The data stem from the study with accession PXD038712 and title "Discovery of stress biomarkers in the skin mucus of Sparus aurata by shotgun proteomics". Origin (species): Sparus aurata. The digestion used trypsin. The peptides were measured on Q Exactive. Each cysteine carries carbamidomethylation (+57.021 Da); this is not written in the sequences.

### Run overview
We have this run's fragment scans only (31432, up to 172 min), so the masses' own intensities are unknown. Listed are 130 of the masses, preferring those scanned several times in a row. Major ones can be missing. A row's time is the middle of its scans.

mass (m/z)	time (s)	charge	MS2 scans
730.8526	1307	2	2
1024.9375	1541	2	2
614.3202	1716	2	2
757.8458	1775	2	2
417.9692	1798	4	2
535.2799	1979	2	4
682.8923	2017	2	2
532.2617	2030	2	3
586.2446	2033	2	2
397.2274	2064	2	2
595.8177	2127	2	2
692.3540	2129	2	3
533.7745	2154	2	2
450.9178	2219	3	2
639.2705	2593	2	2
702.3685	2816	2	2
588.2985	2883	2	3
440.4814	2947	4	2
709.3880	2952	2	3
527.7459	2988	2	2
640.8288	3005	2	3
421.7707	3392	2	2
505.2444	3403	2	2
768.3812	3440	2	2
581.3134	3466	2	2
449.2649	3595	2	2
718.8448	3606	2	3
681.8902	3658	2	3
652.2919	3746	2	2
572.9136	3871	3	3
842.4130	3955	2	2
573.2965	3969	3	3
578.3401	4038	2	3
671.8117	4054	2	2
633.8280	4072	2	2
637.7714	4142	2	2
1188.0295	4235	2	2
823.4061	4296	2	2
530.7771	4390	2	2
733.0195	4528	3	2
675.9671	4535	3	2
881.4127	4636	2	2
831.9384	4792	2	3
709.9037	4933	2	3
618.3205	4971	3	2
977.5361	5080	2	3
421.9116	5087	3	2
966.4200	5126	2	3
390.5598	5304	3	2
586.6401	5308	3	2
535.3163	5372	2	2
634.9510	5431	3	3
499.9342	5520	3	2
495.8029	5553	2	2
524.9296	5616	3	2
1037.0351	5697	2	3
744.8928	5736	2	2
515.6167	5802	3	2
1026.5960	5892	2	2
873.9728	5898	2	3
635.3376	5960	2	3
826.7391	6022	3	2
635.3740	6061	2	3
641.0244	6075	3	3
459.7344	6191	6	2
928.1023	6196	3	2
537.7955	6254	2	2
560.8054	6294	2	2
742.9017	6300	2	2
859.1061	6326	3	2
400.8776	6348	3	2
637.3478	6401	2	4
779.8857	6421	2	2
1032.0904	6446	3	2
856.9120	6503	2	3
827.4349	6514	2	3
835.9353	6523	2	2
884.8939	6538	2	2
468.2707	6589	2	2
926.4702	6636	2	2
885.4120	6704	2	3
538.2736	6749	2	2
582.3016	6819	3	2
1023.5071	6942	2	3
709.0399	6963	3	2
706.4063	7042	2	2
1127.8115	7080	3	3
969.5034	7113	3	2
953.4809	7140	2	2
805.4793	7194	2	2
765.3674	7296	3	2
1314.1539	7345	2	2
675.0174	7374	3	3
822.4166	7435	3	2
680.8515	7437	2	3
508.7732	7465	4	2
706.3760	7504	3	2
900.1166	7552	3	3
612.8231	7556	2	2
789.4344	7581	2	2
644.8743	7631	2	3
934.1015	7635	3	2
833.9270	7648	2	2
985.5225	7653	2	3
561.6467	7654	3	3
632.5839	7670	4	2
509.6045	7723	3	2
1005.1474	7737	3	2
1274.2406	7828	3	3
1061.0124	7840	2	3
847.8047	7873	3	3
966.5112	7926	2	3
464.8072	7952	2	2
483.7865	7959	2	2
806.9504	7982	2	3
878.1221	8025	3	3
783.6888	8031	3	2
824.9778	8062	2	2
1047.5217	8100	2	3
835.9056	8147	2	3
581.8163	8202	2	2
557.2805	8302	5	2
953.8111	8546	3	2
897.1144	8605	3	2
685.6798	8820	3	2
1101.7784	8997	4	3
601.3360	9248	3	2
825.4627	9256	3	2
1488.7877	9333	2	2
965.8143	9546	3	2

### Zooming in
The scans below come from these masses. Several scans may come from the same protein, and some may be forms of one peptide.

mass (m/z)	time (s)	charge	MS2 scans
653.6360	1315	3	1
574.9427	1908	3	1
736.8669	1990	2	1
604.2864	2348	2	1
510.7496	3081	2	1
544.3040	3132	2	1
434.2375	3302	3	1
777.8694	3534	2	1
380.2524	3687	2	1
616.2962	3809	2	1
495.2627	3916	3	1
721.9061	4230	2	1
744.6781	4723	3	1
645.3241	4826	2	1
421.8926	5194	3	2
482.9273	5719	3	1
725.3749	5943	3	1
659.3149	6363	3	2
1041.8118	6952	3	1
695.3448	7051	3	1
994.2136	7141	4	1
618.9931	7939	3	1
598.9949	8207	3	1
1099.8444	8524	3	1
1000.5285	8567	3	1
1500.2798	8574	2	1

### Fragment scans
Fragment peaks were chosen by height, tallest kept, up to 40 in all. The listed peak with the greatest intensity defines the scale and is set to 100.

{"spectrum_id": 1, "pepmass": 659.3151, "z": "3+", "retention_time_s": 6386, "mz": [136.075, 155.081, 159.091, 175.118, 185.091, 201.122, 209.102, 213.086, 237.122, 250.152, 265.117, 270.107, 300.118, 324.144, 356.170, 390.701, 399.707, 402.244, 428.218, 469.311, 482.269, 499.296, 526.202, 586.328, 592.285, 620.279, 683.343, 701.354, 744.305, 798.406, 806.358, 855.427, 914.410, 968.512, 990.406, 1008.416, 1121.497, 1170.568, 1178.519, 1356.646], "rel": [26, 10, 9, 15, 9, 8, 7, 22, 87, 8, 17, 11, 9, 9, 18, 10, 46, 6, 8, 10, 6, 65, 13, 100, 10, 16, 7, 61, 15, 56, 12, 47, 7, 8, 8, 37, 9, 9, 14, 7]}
Sequence: TYFAHWSDLGPDSPQVR (secure, 99%)
From: Alpha-2 globin (Q19LH2)
Interpreted peaks: imm Y (136.075) | int GP (155.081) | imm W (159.091) | y1 (175.118) | int SP (185.091) | int AH (209.102) | int PD (213.086) | a2 (237.122) | y4++ (250.152) | b2 (265.117) | int GPD (270.107) | int PDS (300.118) | int HW (324.144) | int FAH (356.170) | y7-H2O++ (390.701) | y7++ (399.707) | y3 (402.244) | y8++ (428.218) | y4-NH3 (482.269) | y4 (499.296) | int HWSD (526.202) | y5 (586.328) | a5 (592.285) | b5 (620.279) | y6-H2O (683.343) | y6 (701.354) | y7 (798.406) | b6 (806.358) | y8 (855.427) | y9 (968.512) | b8-H2O (990.406) | b8 (1008.416) | b9 (1121.497) | y11 (1170.568) | b10 (1178.519) | y12 (1356.646)

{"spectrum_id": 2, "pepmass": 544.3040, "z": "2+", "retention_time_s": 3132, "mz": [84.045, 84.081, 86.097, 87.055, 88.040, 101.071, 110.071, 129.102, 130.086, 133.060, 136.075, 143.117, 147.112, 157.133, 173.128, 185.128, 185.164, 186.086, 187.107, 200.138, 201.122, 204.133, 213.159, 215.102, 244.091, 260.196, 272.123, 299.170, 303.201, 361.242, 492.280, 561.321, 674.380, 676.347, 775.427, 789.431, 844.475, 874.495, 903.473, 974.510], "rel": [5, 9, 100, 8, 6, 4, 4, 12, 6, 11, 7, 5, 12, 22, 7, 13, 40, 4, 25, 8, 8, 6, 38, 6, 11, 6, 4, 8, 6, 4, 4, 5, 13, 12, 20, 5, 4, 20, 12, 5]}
Sequence: LANIDEATLK (secure, 99%)
From: Arginine--tRNA ligase, cytoplasmic (RARS1, A0A671U902)
Interpreted peaks: imm E-H2O (84.045) | imm K-NH3 (84.081) | imm L/I (86.097) | imm N (87.055) | imm D (88.040) | y1-H2O (129.102) | y1-NH3 (130.086) | y1 (147.112) | a2 (157.133) | b2 (185.128) | int AN (186.086) | y2 (260.196) | b3 (299.170) | y3 (361.242) | y5 (561.321) | y6 (676.347) | y7 (789.431) | y8 (903.473) | y9 (974.510)
Probable co-eluting peptide: VLVTGGSGLVGK [z=2] - y2 (204.133) | b2 (213.159) | y3 (303.201) | y8 (674.380) | y9 (775.427) | y10 (874.495)

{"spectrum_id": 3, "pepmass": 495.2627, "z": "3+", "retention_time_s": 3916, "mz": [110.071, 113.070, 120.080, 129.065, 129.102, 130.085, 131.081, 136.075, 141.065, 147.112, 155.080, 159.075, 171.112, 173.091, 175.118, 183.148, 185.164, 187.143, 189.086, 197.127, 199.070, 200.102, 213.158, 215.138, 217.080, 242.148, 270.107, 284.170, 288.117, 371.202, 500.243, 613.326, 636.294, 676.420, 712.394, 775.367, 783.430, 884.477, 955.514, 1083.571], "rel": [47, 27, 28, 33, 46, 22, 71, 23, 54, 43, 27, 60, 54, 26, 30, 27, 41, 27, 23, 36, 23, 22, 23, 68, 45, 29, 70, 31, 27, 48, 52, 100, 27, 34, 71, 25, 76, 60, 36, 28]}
Sequence: ASELGAATAVIESHK (secure, 99%)
From: Glutathione reductase (GSR, A0A671XW88)
Interpreted peaks: imm H (110.071) | int GA (129.065) | y1-H2O (129.102) | y1-NH3 (130.085) | a2 (131.081) | b2-H2O (141.065) | y1 (147.112) | int AT-H2O (155.080) | b2 (159.075) | int LG (171.112) | int AT (173.091) | int VI-CO (185.164) | int SE-CO (189.086) | int SE-H2O (199.070) | int GAA (200.102) | int VI (213.158) | int SE (217.080) | int LGA (242.148) | b3-H2O (270.107) | y2 (284.170) | b3 (288.117) | y3 (371.202) | y4 (500.243) | y5 (613.326) | y6 (712.394) | y7 (783.430) | y8 (884.477) | y9 (955.514) | y11 (1083.571)

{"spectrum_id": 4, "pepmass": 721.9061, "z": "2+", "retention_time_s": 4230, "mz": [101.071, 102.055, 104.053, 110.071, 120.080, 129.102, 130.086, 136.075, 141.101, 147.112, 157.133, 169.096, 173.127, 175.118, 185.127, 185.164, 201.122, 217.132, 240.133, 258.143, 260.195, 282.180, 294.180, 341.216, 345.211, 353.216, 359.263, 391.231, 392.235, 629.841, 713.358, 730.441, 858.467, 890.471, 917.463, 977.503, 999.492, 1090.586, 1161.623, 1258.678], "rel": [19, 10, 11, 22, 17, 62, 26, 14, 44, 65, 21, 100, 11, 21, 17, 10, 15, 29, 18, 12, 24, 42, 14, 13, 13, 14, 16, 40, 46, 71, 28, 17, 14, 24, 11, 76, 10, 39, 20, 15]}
Sequence: IAPALSCGNTVVIK (secure, 99%)
From: Aldehyde dehydrogenase 1 family, member A3 (ALDH1A3, A0A671V356)
Interpreted peaks: y1-H2O (129.102) | y1-NH3 (130.086) | int AP-CO (141.101) | y1 (147.112) | a2 (157.133) | int AP (169.096) | int LS-CO (173.127) | b2 (185.127) | int LS (201.122) | int APA (240.133) | y2 (260.195) | b3 (282.180) | b4 (353.216) | y3 (359.263) | y12++ (629.841) | b7 (713.358) | y7 (730.441) | y8 (890.471) | y9 (977.503) | y10 (1090.586) | y11 (1161.623) | y12 (1258.678)

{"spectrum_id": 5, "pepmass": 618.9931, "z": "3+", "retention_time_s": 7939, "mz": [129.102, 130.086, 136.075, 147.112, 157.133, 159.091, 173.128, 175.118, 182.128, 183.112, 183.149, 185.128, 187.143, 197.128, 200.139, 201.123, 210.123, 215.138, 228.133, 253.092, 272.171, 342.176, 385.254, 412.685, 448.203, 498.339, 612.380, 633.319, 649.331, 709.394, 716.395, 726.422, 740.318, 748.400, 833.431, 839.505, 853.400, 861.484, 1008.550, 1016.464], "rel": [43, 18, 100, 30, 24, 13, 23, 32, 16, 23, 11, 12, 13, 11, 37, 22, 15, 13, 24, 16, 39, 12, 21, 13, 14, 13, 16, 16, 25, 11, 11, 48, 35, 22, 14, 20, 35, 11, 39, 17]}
Sequence: DHATLSDLYLNNIIPR (secure, 99%)
From: SLIT-ROBO Rho GTPase-activating protein 2 (SRGAP2C, A0A671UXZ9)
Interpreted peaks: imm Y (136.075) | int LS-CO (173.128) | y1 (175.118) | int LS-H2O (183.112) | int TL-CO (187.143) | int TL-H2O (197.128) | int LN-CO (200.139) | int LS (201.123) | int TL (215.138) | int LN (228.133) | b2 (253.092) | y2 (272.171) | int LNN (342.176) | y3 (385.254) | y4 (498.339) | y5 (612.380) | y6-NH3 (709.394) | y6 (726.422) | b7 (740.318) | y7 (839.505) | b8 (853.400) | b9 (1016.464)

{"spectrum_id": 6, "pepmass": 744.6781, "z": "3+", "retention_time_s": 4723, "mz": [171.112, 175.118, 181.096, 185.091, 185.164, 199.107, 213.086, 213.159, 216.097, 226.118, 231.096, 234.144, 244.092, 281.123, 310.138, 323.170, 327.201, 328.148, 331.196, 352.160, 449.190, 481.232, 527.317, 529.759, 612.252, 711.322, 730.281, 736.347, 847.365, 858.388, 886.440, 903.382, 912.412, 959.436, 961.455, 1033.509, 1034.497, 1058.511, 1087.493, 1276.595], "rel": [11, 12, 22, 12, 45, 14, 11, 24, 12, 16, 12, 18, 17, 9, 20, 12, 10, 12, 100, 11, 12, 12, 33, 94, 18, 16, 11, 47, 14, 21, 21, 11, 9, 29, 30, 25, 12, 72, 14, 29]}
Sequence: ETTEESAVPTEPPQPSEFEK (probable, 90%)
From: Pre-mRNA-processing factor 39 (PRPF39, A0A671YNW2)
Interpreted peaks: b2-H2O (213.086) | b2 (231.096) | int PTE-H2O (310.138) | int PPQ (323.170) | int PTE (328.148) | y8++ (481.232) | y9++ (529.759) | b7-H2O (730.281) | y6 (736.347) | b8 (847.365) | y8 (961.455) | y9 (1058.511)
Probable co-eluting peptide: LVNEFNNMPVPSK [z=2] - b2 (213.159) | y2 (234.144) | b3 (327.201) | y3 (331.196) | y5 (527.317) | y8 (886.440) | y9 (1033.509) | y11 (1276.595)

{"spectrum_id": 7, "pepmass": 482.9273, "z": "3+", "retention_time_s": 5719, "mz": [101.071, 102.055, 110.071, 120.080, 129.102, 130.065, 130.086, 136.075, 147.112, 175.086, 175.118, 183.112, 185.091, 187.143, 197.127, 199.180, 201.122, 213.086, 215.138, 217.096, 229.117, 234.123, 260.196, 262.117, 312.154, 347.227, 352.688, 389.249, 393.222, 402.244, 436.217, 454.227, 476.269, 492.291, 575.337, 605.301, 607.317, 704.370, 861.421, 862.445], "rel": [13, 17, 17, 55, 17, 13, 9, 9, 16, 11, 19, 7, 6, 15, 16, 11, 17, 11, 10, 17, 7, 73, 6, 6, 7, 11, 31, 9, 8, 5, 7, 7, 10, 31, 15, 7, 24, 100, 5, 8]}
Sequence: EIQTLSAEVESLK (secure, 99%)
From: Arginine--tRNA ligase, cytoplasmic (RARS1, A0A671U902)
Interpreted peaks: imm Q (101.071) | a1 (102.055) | y1-H2O (129.102) | y1-NH3 (130.086) | y1 (147.112) | a2 (215.138) | y2 (260.196) | y3 (347.227) | b4-H2O (454.227) | y4 (476.269) | y5 (575.337) | y8 (862.445)

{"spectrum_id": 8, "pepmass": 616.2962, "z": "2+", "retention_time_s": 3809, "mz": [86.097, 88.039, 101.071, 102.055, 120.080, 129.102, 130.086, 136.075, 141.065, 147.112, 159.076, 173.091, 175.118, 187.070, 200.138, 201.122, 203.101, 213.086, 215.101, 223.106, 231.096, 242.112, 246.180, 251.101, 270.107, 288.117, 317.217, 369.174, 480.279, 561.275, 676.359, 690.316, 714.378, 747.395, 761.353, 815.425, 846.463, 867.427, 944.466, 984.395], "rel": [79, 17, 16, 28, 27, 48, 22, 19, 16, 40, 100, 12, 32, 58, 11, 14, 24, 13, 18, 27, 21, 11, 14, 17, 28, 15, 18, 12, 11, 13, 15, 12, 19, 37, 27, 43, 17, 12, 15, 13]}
Sequence: DATETSFYAVK (secure, 99%)
From: Pre-mRNA-processing factor 39 (PRPF39, A0A671YNW2)
Interpreted peaks: a1 (88.039) | imm E (102.055) | imm F (120.080) | y1-H2O (129.102) | y1-NH3 (130.086) | imm Y (136.075) | y1 (147.112) | a2 (159.076) | int AT (173.091) | b2 (187.070) | int TE-CO (203.101) | int TE-H2O (213.086) | int TE (231.096) | y2 (246.180) | b3-H2O (270.107) | b3 (288.117) | y3 (317.217) | y4 (480.279) | y6 (714.378) | y7 (815.425) | y8 (944.466)

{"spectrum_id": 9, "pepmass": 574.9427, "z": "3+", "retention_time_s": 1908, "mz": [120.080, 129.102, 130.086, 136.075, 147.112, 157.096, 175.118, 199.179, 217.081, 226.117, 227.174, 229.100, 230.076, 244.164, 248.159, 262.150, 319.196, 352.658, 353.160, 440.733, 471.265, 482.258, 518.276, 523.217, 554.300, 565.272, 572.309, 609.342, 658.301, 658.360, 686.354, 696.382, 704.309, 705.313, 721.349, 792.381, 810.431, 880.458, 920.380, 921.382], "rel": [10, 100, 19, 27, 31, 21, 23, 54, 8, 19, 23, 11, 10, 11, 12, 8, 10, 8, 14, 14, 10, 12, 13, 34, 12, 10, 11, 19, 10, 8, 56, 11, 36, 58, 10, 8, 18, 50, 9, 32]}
Sequence: GVGGGGGGGASEPSSPLHSR (probable, 90%)
From: SLIT-ROBO Rho GTPase-activating protein 2 (SRGAP2C, A0A671UXZ9)
Interpreted peaks: a2 (129.102) | b2 (157.096) | y1 (175.118) | y2 (262.150) | y8++ (440.733) | int PSSPL (482.258) | y5 (609.342) | y6 (696.382) | y8 (880.458)

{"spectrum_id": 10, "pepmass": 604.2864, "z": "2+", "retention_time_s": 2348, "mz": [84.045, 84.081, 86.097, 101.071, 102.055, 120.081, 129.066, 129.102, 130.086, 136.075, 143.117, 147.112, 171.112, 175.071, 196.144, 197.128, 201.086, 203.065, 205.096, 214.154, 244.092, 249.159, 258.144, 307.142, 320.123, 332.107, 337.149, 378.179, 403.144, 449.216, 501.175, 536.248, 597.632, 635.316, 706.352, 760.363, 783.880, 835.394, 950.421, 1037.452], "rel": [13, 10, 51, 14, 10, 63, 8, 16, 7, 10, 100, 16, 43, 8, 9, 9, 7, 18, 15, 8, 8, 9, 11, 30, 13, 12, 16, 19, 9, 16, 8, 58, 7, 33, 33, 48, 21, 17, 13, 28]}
Sequence: GLSDEAVSAACK (secure, 99%)
From: Lactoylglutathione lyase (GLO1, A0A671U0Q2)
Interpreted peaks: imm E-H2O (84.045) | imm K-NH3 (84.081) | imm L/I (86.097) | imm E (102.055) | y1-H2O (129.102) | y1-NH3 (130.086) | a2 (143.117) | y1 (147.112) | b2 (171.112) | int SD-CO (175.071) | int EA (201.086) | int SD (203.065) | b3 (258.144) | y2 (307.142) | int SDE (332.107) | y3 (378.179) | int SDEA (403.144) | y4 (449.216) | y5 (536.248) | y6 (635.316) | y7 (706.352) | y8 (835.394) | y9 (950.421) | y10 (1037.452)

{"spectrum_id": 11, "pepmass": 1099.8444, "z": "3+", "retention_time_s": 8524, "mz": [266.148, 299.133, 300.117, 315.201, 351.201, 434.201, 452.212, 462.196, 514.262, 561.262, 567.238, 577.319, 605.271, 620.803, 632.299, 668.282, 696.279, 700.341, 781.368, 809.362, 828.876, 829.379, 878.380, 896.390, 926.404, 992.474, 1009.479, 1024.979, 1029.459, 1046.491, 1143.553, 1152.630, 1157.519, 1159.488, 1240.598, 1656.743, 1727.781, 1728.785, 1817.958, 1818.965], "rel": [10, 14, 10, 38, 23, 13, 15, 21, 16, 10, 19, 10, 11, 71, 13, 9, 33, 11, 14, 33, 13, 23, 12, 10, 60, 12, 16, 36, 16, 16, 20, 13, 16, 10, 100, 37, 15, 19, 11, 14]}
Sequence: SLTTGESGYIPSNYVAPSDSIQAEEWYFGK via the M+1 peak (probable, 90%)
From: Tyrosine-protein kinase (SRC, A0A671UFJ5)
Interpreted peaks: int PSN (299.133) | int PSD (300.117) | y3 (351.201) | int PSNY (462.196) | y4 (514.262) | int PSNYV (561.262) | int PSNYVA (632.299) | y5 (700.341) | y14++ (828.876) | y6 (829.379) | b9-H2O (878.380) | b9 (896.390) | b10 (1009.479) | y8 (1029.459) | y9 (1157.519) | y14 (1656.743) | y15 (1727.781) | y15 isotope (1728.785)

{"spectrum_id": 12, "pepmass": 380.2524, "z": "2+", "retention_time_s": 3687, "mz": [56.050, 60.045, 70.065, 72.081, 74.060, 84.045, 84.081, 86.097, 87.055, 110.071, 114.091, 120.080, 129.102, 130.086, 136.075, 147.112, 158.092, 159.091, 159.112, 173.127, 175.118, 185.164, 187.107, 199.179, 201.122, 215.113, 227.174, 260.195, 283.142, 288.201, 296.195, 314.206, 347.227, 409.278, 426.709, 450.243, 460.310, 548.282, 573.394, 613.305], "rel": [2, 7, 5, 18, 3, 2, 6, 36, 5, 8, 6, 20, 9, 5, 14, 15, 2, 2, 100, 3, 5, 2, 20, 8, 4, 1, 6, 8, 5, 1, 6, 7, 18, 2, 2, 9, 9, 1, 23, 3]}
Sequence: SVLISLK (probable, 95%) or SVLLSLK (outside chance, 5%)
From: Clathrin light chain (CLTA, A0A671V0X9)
Interpreted peaks under the best match: a1 (60.045) | imm V (72.081) | imm K-NH3 (84.081) | imm L/I (86.097) | y1-H2O (129.102) | y1-NH3 (130.086) | y1 (147.112) | a2 (159.112) | int IS-CO (173.127) | b2 (187.107) | int LI-CO (199.179) | int IS (201.122) | int LI (227.174) | y2 (260.195) | int LIS-H2O (296.195) | int LIS (314.206) | y3 (347.227) | y4 (460.310) | y5 (573.394)

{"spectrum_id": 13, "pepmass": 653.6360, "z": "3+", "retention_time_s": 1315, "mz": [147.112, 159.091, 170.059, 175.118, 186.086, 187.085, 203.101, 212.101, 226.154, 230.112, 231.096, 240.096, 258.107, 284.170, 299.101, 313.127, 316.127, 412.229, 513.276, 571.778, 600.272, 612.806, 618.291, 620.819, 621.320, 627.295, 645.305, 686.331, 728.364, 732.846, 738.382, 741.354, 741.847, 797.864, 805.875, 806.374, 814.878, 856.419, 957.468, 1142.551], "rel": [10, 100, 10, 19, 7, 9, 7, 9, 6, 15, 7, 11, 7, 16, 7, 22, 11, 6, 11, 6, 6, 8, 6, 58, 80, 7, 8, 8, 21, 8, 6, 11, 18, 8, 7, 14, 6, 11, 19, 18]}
Sequence: GSWEQTQGQTQSQTQHK (secure, 99%)
From: Ubiquitin associated protein 2-like (UBAP2L, A0A671VQJ6)
Interpreted peaks: y1 (147.112) | imm W (159.091) | int QG (186.086) | int QT-H2O (212.101) | int QT (230.112) | int EQ-H2O (240.096) | int EQ (258.107) | y2 (284.170) | b3-H2O (313.127) | int WE (316.127) | y3 (412.229) | y4 (513.276) | y10++ (571.778) | y11-NH3++ (627.295) | y12++ (686.331) | y6 (728.364) | y13-H2O++ (741.354) | y13-NH3++ (741.847) | y14-H2O++ (805.875) | y14-NH3++ (806.374) | y14++ (814.878) | y7 (856.419) | y8 (957.468) | y10 (1142.551)

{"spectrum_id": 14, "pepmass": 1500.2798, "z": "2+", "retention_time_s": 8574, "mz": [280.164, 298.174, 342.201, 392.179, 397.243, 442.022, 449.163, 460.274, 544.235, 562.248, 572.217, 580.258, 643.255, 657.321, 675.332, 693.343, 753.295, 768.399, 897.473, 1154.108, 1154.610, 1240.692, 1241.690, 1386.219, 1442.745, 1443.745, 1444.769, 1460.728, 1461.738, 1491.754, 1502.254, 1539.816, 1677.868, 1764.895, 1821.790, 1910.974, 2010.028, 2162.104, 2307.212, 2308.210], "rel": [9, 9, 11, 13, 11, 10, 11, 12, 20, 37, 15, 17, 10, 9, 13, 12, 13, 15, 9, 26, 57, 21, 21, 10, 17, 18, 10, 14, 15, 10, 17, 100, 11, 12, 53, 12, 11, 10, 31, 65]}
Sequence: LDYSTIPTVVFSHPPIGTVGLTEDEAIK (probable, 90%)
From: Glutathione reductase (GSR, A0A671XW88)
Interpreted peaks: int PTV-H2O (280.164) | int PTV (298.174) | b3 (392.179) | int PTVV (397.243) | y4 (460.274) | b5-H2O (562.248) | b5 (580.258) | b6-H2O (675.332) | b6 (693.343) | y22++ (1154.108) | y22++ isotope (1154.610) | y26++ (1386.219) | y27++ (1443.745) | b13 (1460.728) | b13 isotope (1461.738) | prec-NH3++ (1491.754) | y15 (1539.816) | y18 (1910.974) | y19 (2010.028) | y22 (2307.212) | y22 isotope (2308.210)

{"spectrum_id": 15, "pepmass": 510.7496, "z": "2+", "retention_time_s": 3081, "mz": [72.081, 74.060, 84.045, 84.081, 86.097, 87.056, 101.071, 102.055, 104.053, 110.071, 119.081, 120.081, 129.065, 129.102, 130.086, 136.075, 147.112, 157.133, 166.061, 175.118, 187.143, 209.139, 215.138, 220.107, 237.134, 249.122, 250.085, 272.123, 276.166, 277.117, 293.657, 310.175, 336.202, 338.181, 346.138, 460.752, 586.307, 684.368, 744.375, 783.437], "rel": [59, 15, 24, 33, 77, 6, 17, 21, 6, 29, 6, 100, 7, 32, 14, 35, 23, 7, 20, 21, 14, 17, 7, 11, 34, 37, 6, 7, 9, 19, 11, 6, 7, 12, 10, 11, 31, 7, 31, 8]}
Sequence: FESAPGAWR (probable, 90%)
From: Ubiquitin associated protein 2-like (UBAP2L, A0A671VQJ6)
Interpreted peaks: imm E-H2O (84.045) | imm E (102.055) | imm F (120.081) | y1 (175.118) | a2 (249.122) | b2 (277.117) | y5++ (293.657) | b3-H2O (346.138) | y5 (586.307) | y7 (744.375)

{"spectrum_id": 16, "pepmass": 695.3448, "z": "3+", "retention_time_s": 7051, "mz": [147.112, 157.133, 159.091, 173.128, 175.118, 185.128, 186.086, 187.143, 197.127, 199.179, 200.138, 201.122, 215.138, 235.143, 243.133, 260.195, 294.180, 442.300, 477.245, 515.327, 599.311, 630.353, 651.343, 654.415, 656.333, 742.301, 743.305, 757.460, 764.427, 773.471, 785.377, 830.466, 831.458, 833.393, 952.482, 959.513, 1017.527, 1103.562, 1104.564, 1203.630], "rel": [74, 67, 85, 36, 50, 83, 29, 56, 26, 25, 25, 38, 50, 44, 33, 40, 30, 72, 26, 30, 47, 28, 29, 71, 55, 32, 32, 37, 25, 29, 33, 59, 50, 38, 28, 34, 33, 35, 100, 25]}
Sequence: HLGLETLEGATESLEANGDK (uncertain, 60%) or anything else (uncertain, 40%)
From: SLIT-ROBO Rho GTPase-activating protein 2 (SRGAP2C, A0A671UXZ9), if the peptide is right
Interpreted peaks: y1 (147.112) | b6 (651.343) | b7 (764.427) | y8 (833.393) | b11-H2O (1104.564)

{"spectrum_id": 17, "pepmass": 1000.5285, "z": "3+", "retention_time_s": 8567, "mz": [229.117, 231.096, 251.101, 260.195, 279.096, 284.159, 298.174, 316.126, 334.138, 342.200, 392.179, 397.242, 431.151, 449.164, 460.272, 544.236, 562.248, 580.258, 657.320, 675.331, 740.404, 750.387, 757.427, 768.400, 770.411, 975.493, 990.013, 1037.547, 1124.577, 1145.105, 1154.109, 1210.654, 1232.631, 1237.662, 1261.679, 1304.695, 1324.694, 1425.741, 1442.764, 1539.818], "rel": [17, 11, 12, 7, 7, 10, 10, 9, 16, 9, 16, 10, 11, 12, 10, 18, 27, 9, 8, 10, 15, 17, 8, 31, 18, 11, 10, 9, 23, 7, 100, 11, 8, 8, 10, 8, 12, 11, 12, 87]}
Same neutral mass as scan 14, at another charge and at about the same time. Recurring here: scan 14's b3, b5, y4, y15 and y22++.
Sequence: LDYSTIPTVVFSHPPIGTVGLTEDEAIK (probable, 90%)
From: Glutathione reductase (GSR, A0A671XW88)
Interpreted peaks: b2 (229.117) | int TE (231.096) | int YS (251.101) | y2 (260.195) | int DY (279.096) | int PTV (298.174) | b3 (392.179) | int PTVV (397.242) | y4 (460.272) | b5-H2O (562.248) | b5 (580.258) | b6-H2O (675.331) | y15++ (770.411) | y9 (975.493) | y22-H2O++ (1145.105) | y22++ (1154.109) | y23++ (1210.654) | y12 (1232.631) | y25++ (1304.695) | y14-NH3 (1425.741) | y14 (1442.764) | y15 (1539.818)

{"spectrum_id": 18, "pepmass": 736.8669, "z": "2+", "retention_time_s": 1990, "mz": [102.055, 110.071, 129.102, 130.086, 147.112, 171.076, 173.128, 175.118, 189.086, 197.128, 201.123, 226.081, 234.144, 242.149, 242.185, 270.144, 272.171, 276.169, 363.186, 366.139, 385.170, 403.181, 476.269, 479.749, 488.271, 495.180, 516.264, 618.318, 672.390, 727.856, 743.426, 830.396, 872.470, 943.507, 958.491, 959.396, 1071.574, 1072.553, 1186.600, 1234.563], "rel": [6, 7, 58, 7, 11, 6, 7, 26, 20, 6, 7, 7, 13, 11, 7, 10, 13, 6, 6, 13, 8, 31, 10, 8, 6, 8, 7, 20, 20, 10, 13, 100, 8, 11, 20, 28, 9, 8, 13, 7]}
Sequence: QNGTEAEAPVIESK (secure, 99%)
From: Tripartite motif containing 16 (trim16, A0A671XPR1)
Interpreted peaks: imm E (102.055) | y1-H2O (129.102) | y1-NH3 (130.086) | y1 (147.112) | b2-NH3 (226.081) | y2 (234.144) | y3 (363.186) | y4 (476.269) | y6 (672.390) | prec-H2O++ (727.856) | y7 (743.426) | y8 (872.470) | y9 (943.507) | y10 (1072.553)

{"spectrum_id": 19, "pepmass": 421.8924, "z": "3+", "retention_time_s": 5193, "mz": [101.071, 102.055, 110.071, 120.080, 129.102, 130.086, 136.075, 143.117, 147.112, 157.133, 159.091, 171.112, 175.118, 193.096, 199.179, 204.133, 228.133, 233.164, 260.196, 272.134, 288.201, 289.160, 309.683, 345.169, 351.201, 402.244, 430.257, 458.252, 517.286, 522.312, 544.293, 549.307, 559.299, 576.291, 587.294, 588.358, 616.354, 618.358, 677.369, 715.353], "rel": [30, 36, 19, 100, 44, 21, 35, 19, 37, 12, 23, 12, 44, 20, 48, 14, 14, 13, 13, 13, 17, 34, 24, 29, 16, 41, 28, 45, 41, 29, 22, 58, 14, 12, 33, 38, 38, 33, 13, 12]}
Sequence: RMGLEQFINR (secure, 99%)
From: Sorting nexin 12 (SNX12, A0A671VAL4)
Interpreted peaks: imm Q (101.071) | imm E (102.055) | imm F (120.080) | y1 (175.118) | y2-NH3 (272.134) | y2 (289.160) | b3 (345.169) | y3 (402.244) | a4 (430.257) | b4 (458.252) | y4 (549.307) | a5 (559.299) | b5 (587.294) | y5 (677.369) | b6 (715.353)

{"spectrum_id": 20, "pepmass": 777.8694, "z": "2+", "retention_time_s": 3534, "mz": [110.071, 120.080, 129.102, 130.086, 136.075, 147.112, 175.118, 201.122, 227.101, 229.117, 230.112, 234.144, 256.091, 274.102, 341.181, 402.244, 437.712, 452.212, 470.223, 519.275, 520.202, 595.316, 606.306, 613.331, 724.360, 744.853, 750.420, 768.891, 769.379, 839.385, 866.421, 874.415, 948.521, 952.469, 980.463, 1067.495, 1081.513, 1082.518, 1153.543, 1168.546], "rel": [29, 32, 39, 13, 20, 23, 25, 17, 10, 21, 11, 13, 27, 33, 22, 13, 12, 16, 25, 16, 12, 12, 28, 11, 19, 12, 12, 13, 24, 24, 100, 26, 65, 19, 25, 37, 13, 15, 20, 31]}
Sequence: EGSLTSNPYSGDLSK (secure, 99%)
From: Ubiquitin associated protein 2-like (UBAP2L, A0A671VQJ6)
Interpreted peaks: y1-H2O (129.102) | y1-NH3 (130.086) | imm Y (136.075) | y1 (147.112) | int SL (201.122) | int DL (229.117) | y2 (234.144) | b3-H2O (256.091) | b3 (274.102) | b5-H2O (470.223) | y5 (519.275) | int PYSGD (520.202) | y6 (606.306) | y8 (866.421) | y9 (980.463) | y10 (1067.495) | y11 (1168.546)

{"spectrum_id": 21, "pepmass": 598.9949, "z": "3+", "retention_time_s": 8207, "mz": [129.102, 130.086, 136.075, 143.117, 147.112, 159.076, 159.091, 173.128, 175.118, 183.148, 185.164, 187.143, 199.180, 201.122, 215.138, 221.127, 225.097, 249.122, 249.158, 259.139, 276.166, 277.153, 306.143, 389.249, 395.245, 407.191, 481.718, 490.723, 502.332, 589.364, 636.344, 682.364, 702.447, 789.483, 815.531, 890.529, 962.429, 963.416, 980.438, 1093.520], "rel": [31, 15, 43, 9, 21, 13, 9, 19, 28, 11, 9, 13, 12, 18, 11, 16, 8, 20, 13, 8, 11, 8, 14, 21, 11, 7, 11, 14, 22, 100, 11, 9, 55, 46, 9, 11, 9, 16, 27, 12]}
Sequence: QLHSAVNDDLLSILTR (secure, 99%)
From: Caspase-8 (casp8, A0A671TXT9)
Interpreted peaks: int SA (159.076) | int LS-CO (173.128) | y1 (175.118) | int LT-CO (187.143) | int LS (201.122) | int LT (215.138) | int HS (225.097) | y2-NH3 (259.139) | y2 (276.166) | y3 (389.249) | b9-H2O++ (481.718) | b9++ (490.723) | y4 (502.332) | y5 (589.364) | b6 (636.344) | y6 (702.447) | y7 (815.531) | b9-H2O (962.429) | b9-NH3 (963.416) | b9 (980.438) | b10 (1093.520)

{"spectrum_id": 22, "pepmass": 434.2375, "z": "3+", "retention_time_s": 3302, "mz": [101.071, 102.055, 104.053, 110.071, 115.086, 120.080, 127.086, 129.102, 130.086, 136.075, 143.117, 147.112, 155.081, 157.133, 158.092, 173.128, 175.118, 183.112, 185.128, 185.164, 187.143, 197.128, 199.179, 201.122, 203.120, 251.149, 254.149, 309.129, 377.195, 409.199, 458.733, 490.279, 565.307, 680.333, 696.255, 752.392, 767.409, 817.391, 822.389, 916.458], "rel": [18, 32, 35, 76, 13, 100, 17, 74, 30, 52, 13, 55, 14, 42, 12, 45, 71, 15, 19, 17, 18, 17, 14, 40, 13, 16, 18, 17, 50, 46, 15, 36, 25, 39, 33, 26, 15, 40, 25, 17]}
Sequence: LASIVHDYVQR (secure, 99%)
From: Caspase-8 (casp8, A0A671TXT9)
Interpreted peaks: imm Q (101.071) | imm H (110.071) | imm Y (136.075) | a2 (157.133) | y1-NH3 (158.092) | y1 (175.118) | b2 (185.128) | b3-H2O (254.149) | y6++ (409.199) | y7++ (458.733) | y4 (565.307) | y5 (680.333) | y6 (817.391) | y7 (916.458)

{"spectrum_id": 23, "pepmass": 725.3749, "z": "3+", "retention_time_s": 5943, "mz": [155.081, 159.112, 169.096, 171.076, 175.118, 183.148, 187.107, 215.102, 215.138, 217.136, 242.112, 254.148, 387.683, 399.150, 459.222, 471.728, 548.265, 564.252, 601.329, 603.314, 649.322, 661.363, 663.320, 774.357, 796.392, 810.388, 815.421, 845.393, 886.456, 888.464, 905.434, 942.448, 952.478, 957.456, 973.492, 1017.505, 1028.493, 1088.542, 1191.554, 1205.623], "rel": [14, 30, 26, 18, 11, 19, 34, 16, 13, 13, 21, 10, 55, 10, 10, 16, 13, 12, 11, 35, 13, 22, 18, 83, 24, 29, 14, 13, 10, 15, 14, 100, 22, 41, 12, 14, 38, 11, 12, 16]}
Sequence: SVYTRSVIDPIPAPEGDAASK via the M+1 peak (outside chance, 35%) or anything else (favoured, 65%)
From: non-specific serine/threonine protein kinase (PAK2, A0A671VCP9), if the peptide is right
Interpreted peaks: a2 (159.112) | b2-H2O (169.096) | b2 (187.107) | y8++ (387.683) | int PEGD (399.150) | y10++ (471.728) | y6 (548.265) | y8 (774.357) | y9 (845.393) | y10 (942.448)

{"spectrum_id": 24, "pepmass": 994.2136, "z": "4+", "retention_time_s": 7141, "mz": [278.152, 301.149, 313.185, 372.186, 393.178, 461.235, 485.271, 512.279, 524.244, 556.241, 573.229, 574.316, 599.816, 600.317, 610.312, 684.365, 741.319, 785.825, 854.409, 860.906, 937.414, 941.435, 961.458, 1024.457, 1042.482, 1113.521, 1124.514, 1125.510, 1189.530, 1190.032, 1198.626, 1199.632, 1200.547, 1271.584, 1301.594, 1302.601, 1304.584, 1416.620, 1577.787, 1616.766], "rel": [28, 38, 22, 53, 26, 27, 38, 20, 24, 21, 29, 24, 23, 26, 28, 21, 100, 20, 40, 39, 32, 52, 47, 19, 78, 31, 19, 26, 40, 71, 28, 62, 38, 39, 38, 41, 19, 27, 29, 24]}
Sequence: TAQALAQLAAQHSQTGPPNTNPSSWDTSATSLGQYDMK (probable, 90%)
From: Ubiquitin associated protein 2-like (UBAP2L, A0A671VQJ6)
Interpreted peaks: y2 (278.152) | b3 (301.149) | int QAL (313.185) | b4 (372.186) | y3 (393.178) | b5 (485.271) | int PPNTN (524.244) | y4 (556.241) | int PSSWD (573.229) | b7 (684.365) | y6 (741.319) | y7 (854.409) | y17++ (937.414) | y8 (941.435) | y9 (1042.482) | y10 (1113.521) | y22-H2O++ (1190.032) | y11 (1200.547) | y12 (1301.594) | y12 isotope (1302.601) | y13 (1416.620) | b16 (1577.787)

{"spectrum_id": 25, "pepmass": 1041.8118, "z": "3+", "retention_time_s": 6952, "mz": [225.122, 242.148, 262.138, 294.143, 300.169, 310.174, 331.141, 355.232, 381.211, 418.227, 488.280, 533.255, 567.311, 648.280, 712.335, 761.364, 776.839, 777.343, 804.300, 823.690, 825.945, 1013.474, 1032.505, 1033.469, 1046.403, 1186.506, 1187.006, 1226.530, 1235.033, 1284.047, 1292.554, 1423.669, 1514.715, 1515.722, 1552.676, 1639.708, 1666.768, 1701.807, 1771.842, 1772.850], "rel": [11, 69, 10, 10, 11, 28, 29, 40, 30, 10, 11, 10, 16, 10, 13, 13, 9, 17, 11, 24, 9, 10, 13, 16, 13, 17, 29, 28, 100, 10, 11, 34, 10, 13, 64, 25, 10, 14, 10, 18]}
Sequence: IQLWNPPYTDDDNQPGQQHMQELAER (probable, 90%)
From: Negative regulator of ubiquitin-like proteins 1 (nub1, A0A671Y8S4)
Interpreted peaks: b2-NH3 (225.122) | b2 (242.148) | b3 (355.232) | y4 (488.280) | y12++ (712.335) | y8 (1013.474) | y20++ (1186.506) | y20++ isotope (1187.006) | y21-NH3++ (1226.530) | y21++ (1235.033) | y12 (1423.669)
Probable co-eluting peptide: MGQDLTNEERNLLSVAYK [z=2] - y2 (310.174) | y3 (381.211) | y5 (567.311) | b13 (1514.715) | b16 (1771.842)

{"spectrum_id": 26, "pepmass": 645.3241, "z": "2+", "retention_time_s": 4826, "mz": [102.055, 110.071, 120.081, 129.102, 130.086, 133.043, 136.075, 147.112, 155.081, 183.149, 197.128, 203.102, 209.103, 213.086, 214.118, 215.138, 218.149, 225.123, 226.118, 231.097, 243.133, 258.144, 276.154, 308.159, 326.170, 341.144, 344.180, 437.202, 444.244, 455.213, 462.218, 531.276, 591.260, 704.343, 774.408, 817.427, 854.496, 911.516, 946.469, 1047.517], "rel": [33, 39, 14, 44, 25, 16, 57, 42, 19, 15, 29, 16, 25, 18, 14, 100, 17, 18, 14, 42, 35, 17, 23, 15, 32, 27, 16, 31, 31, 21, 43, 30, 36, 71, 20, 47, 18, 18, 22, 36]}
Sequence: ELTEILEGEEK (secure, 99%)
From: Tripartite motif containing 16 (trim16, A0A671XPR1)
Interpreted peaks: a1 (102.055) | y1-H2O (129.102) | y1-NH3 (130.086) | y1 (147.112) | int TE-CO (203.102) | int TE-H2O (213.086) | a2 (215.138) | b2-H2O (225.123) | int TE (231.097) | b2 (243.133) | y2-H2O (258.144) | y2 (276.154) | b3-H2O (326.170) | b3 (344.180) | b4-H2O (455.213) | y4 (462.218) | y5 (591.260) | y6 (704.343) | y7 (817.427) | y8 (946.469) | y9 (1047.517)
Probable co-eluting peptide: VNAGDQPGADVGPLISPEAK [z=3] - b2 (214.118) | y2 (218.149) | y4 (444.244) | y5 (531.276) | y8 (854.496) | y9 (911.516)

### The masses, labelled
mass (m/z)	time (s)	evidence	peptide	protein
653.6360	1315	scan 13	GSWEQTQGQTQSQTQHK	UBAP2L
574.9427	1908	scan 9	GVGGGGGGGASEPSSPLHSR	SRGAP2C
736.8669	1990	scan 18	QNGTEAEAPVIESK	trim16
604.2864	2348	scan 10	GLSDEAVSAACK	GLO1
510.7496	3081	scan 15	FESAPGAWR	UBAP2L
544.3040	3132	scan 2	LANIDEATLK	RARS1
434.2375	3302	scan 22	LASIVHDYVQR	casp8
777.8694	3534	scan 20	EGSLTSNPYSGDLSK	UBAP2L
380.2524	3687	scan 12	SVLISLK	CLTA
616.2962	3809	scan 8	DATETSFYAVK	PRPF39
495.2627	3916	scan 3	ASELGAATAVIESHK	GSR
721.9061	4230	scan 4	IAPALSCGNTVVIK	ALDH1A3
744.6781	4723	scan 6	ETTEESAVPTEPPQPSEFEK	PRPF39
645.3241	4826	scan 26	ELTEILEGEEK	trim16
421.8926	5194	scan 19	RMGLEQFINR	SNX12
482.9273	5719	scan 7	EIQTLSAEVESLK	RARS1
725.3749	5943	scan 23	SVYTRSVIDPIPAPEGDAASK via the M+1 peak (only a guess)	PAK2, if the peptide is right
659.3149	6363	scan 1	TYFAHWSDLGPDSPQVR	Alpha-2 globin (Q19LH2)
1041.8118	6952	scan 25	IQLWNPPYTDDDNQPGQQHMQELAER	nub1
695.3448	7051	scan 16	HLGLETLEGATESLEANGDK (uncertain)	SRGAP2C, if the peptide is right
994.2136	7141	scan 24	TAQALAQLAAQHSQTGPPNTNPSSWDTSATSLGQYDMK	UBAP2L
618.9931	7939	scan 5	DHATLSDLYLNNIIPR	SRGAP2C
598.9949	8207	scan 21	QLHSAVNDDLLSILTR	casp8
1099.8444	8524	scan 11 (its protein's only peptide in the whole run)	SLTTGESGYIPSNYVAPSDSIQAEEWYFGK via the M+1 peak	SRC (rests on one peptide)
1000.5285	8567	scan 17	LDYSTIPTVVFSHPPIGTVGLTEDEAIK	GSR
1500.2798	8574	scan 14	LDYSTIPTVVFSHPPIGTVGLTEDEAIK	GSR

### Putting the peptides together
- Scans 2 and 7: 2 peptides of Arginine--tRNA ligase, cytoplasmic (RARS1, A0A671U902). These scans cover residues 26-38 and 555-564 of its 668 residues.
- Scans 3, 14 and 17: 2 peptides of Glutathione reductase (GSR, A0A671XW88). These scans cover residues 95-109 and 421-448 of its 537 residues.
- Scans 5 and 9: 2 peptides of SLIT-ROBO Rho GTPase-activating protein 2 (SRGAP2C, A0A671UXZ9). These scans cover residues 112-127 and 992-1011 of its 1139 residues. Scan 16 may belong here too.
- Scans 6 and 8: 2 peptides of Pre-mRNA-processing factor 39 (PRPF39, A0A671YNW2). These scans cover residues 173-192 and 601-611 of its 795 residues.
- Scans 13, 15, 20 and 24: 4 peptides of Ubiquitin associated protein 2-like (UBAP2L, A0A671VQJ6). These scans cover residues 12-28, 250-258, 393-430 and 889-903 of its 1167 residues.
- Scans 18 and 26: 2 peptides of Tripartite motif containing 16 (trim16, A0A671XPR1). These scans cover residues 66-79 and 293-303 of its 636 residues.
- Scans 21 and 22: 2 peptides of Caspase-8 (casp8, A0A671TXT9). These scans cover residues 164-174 and 437-452 of its 484 residues.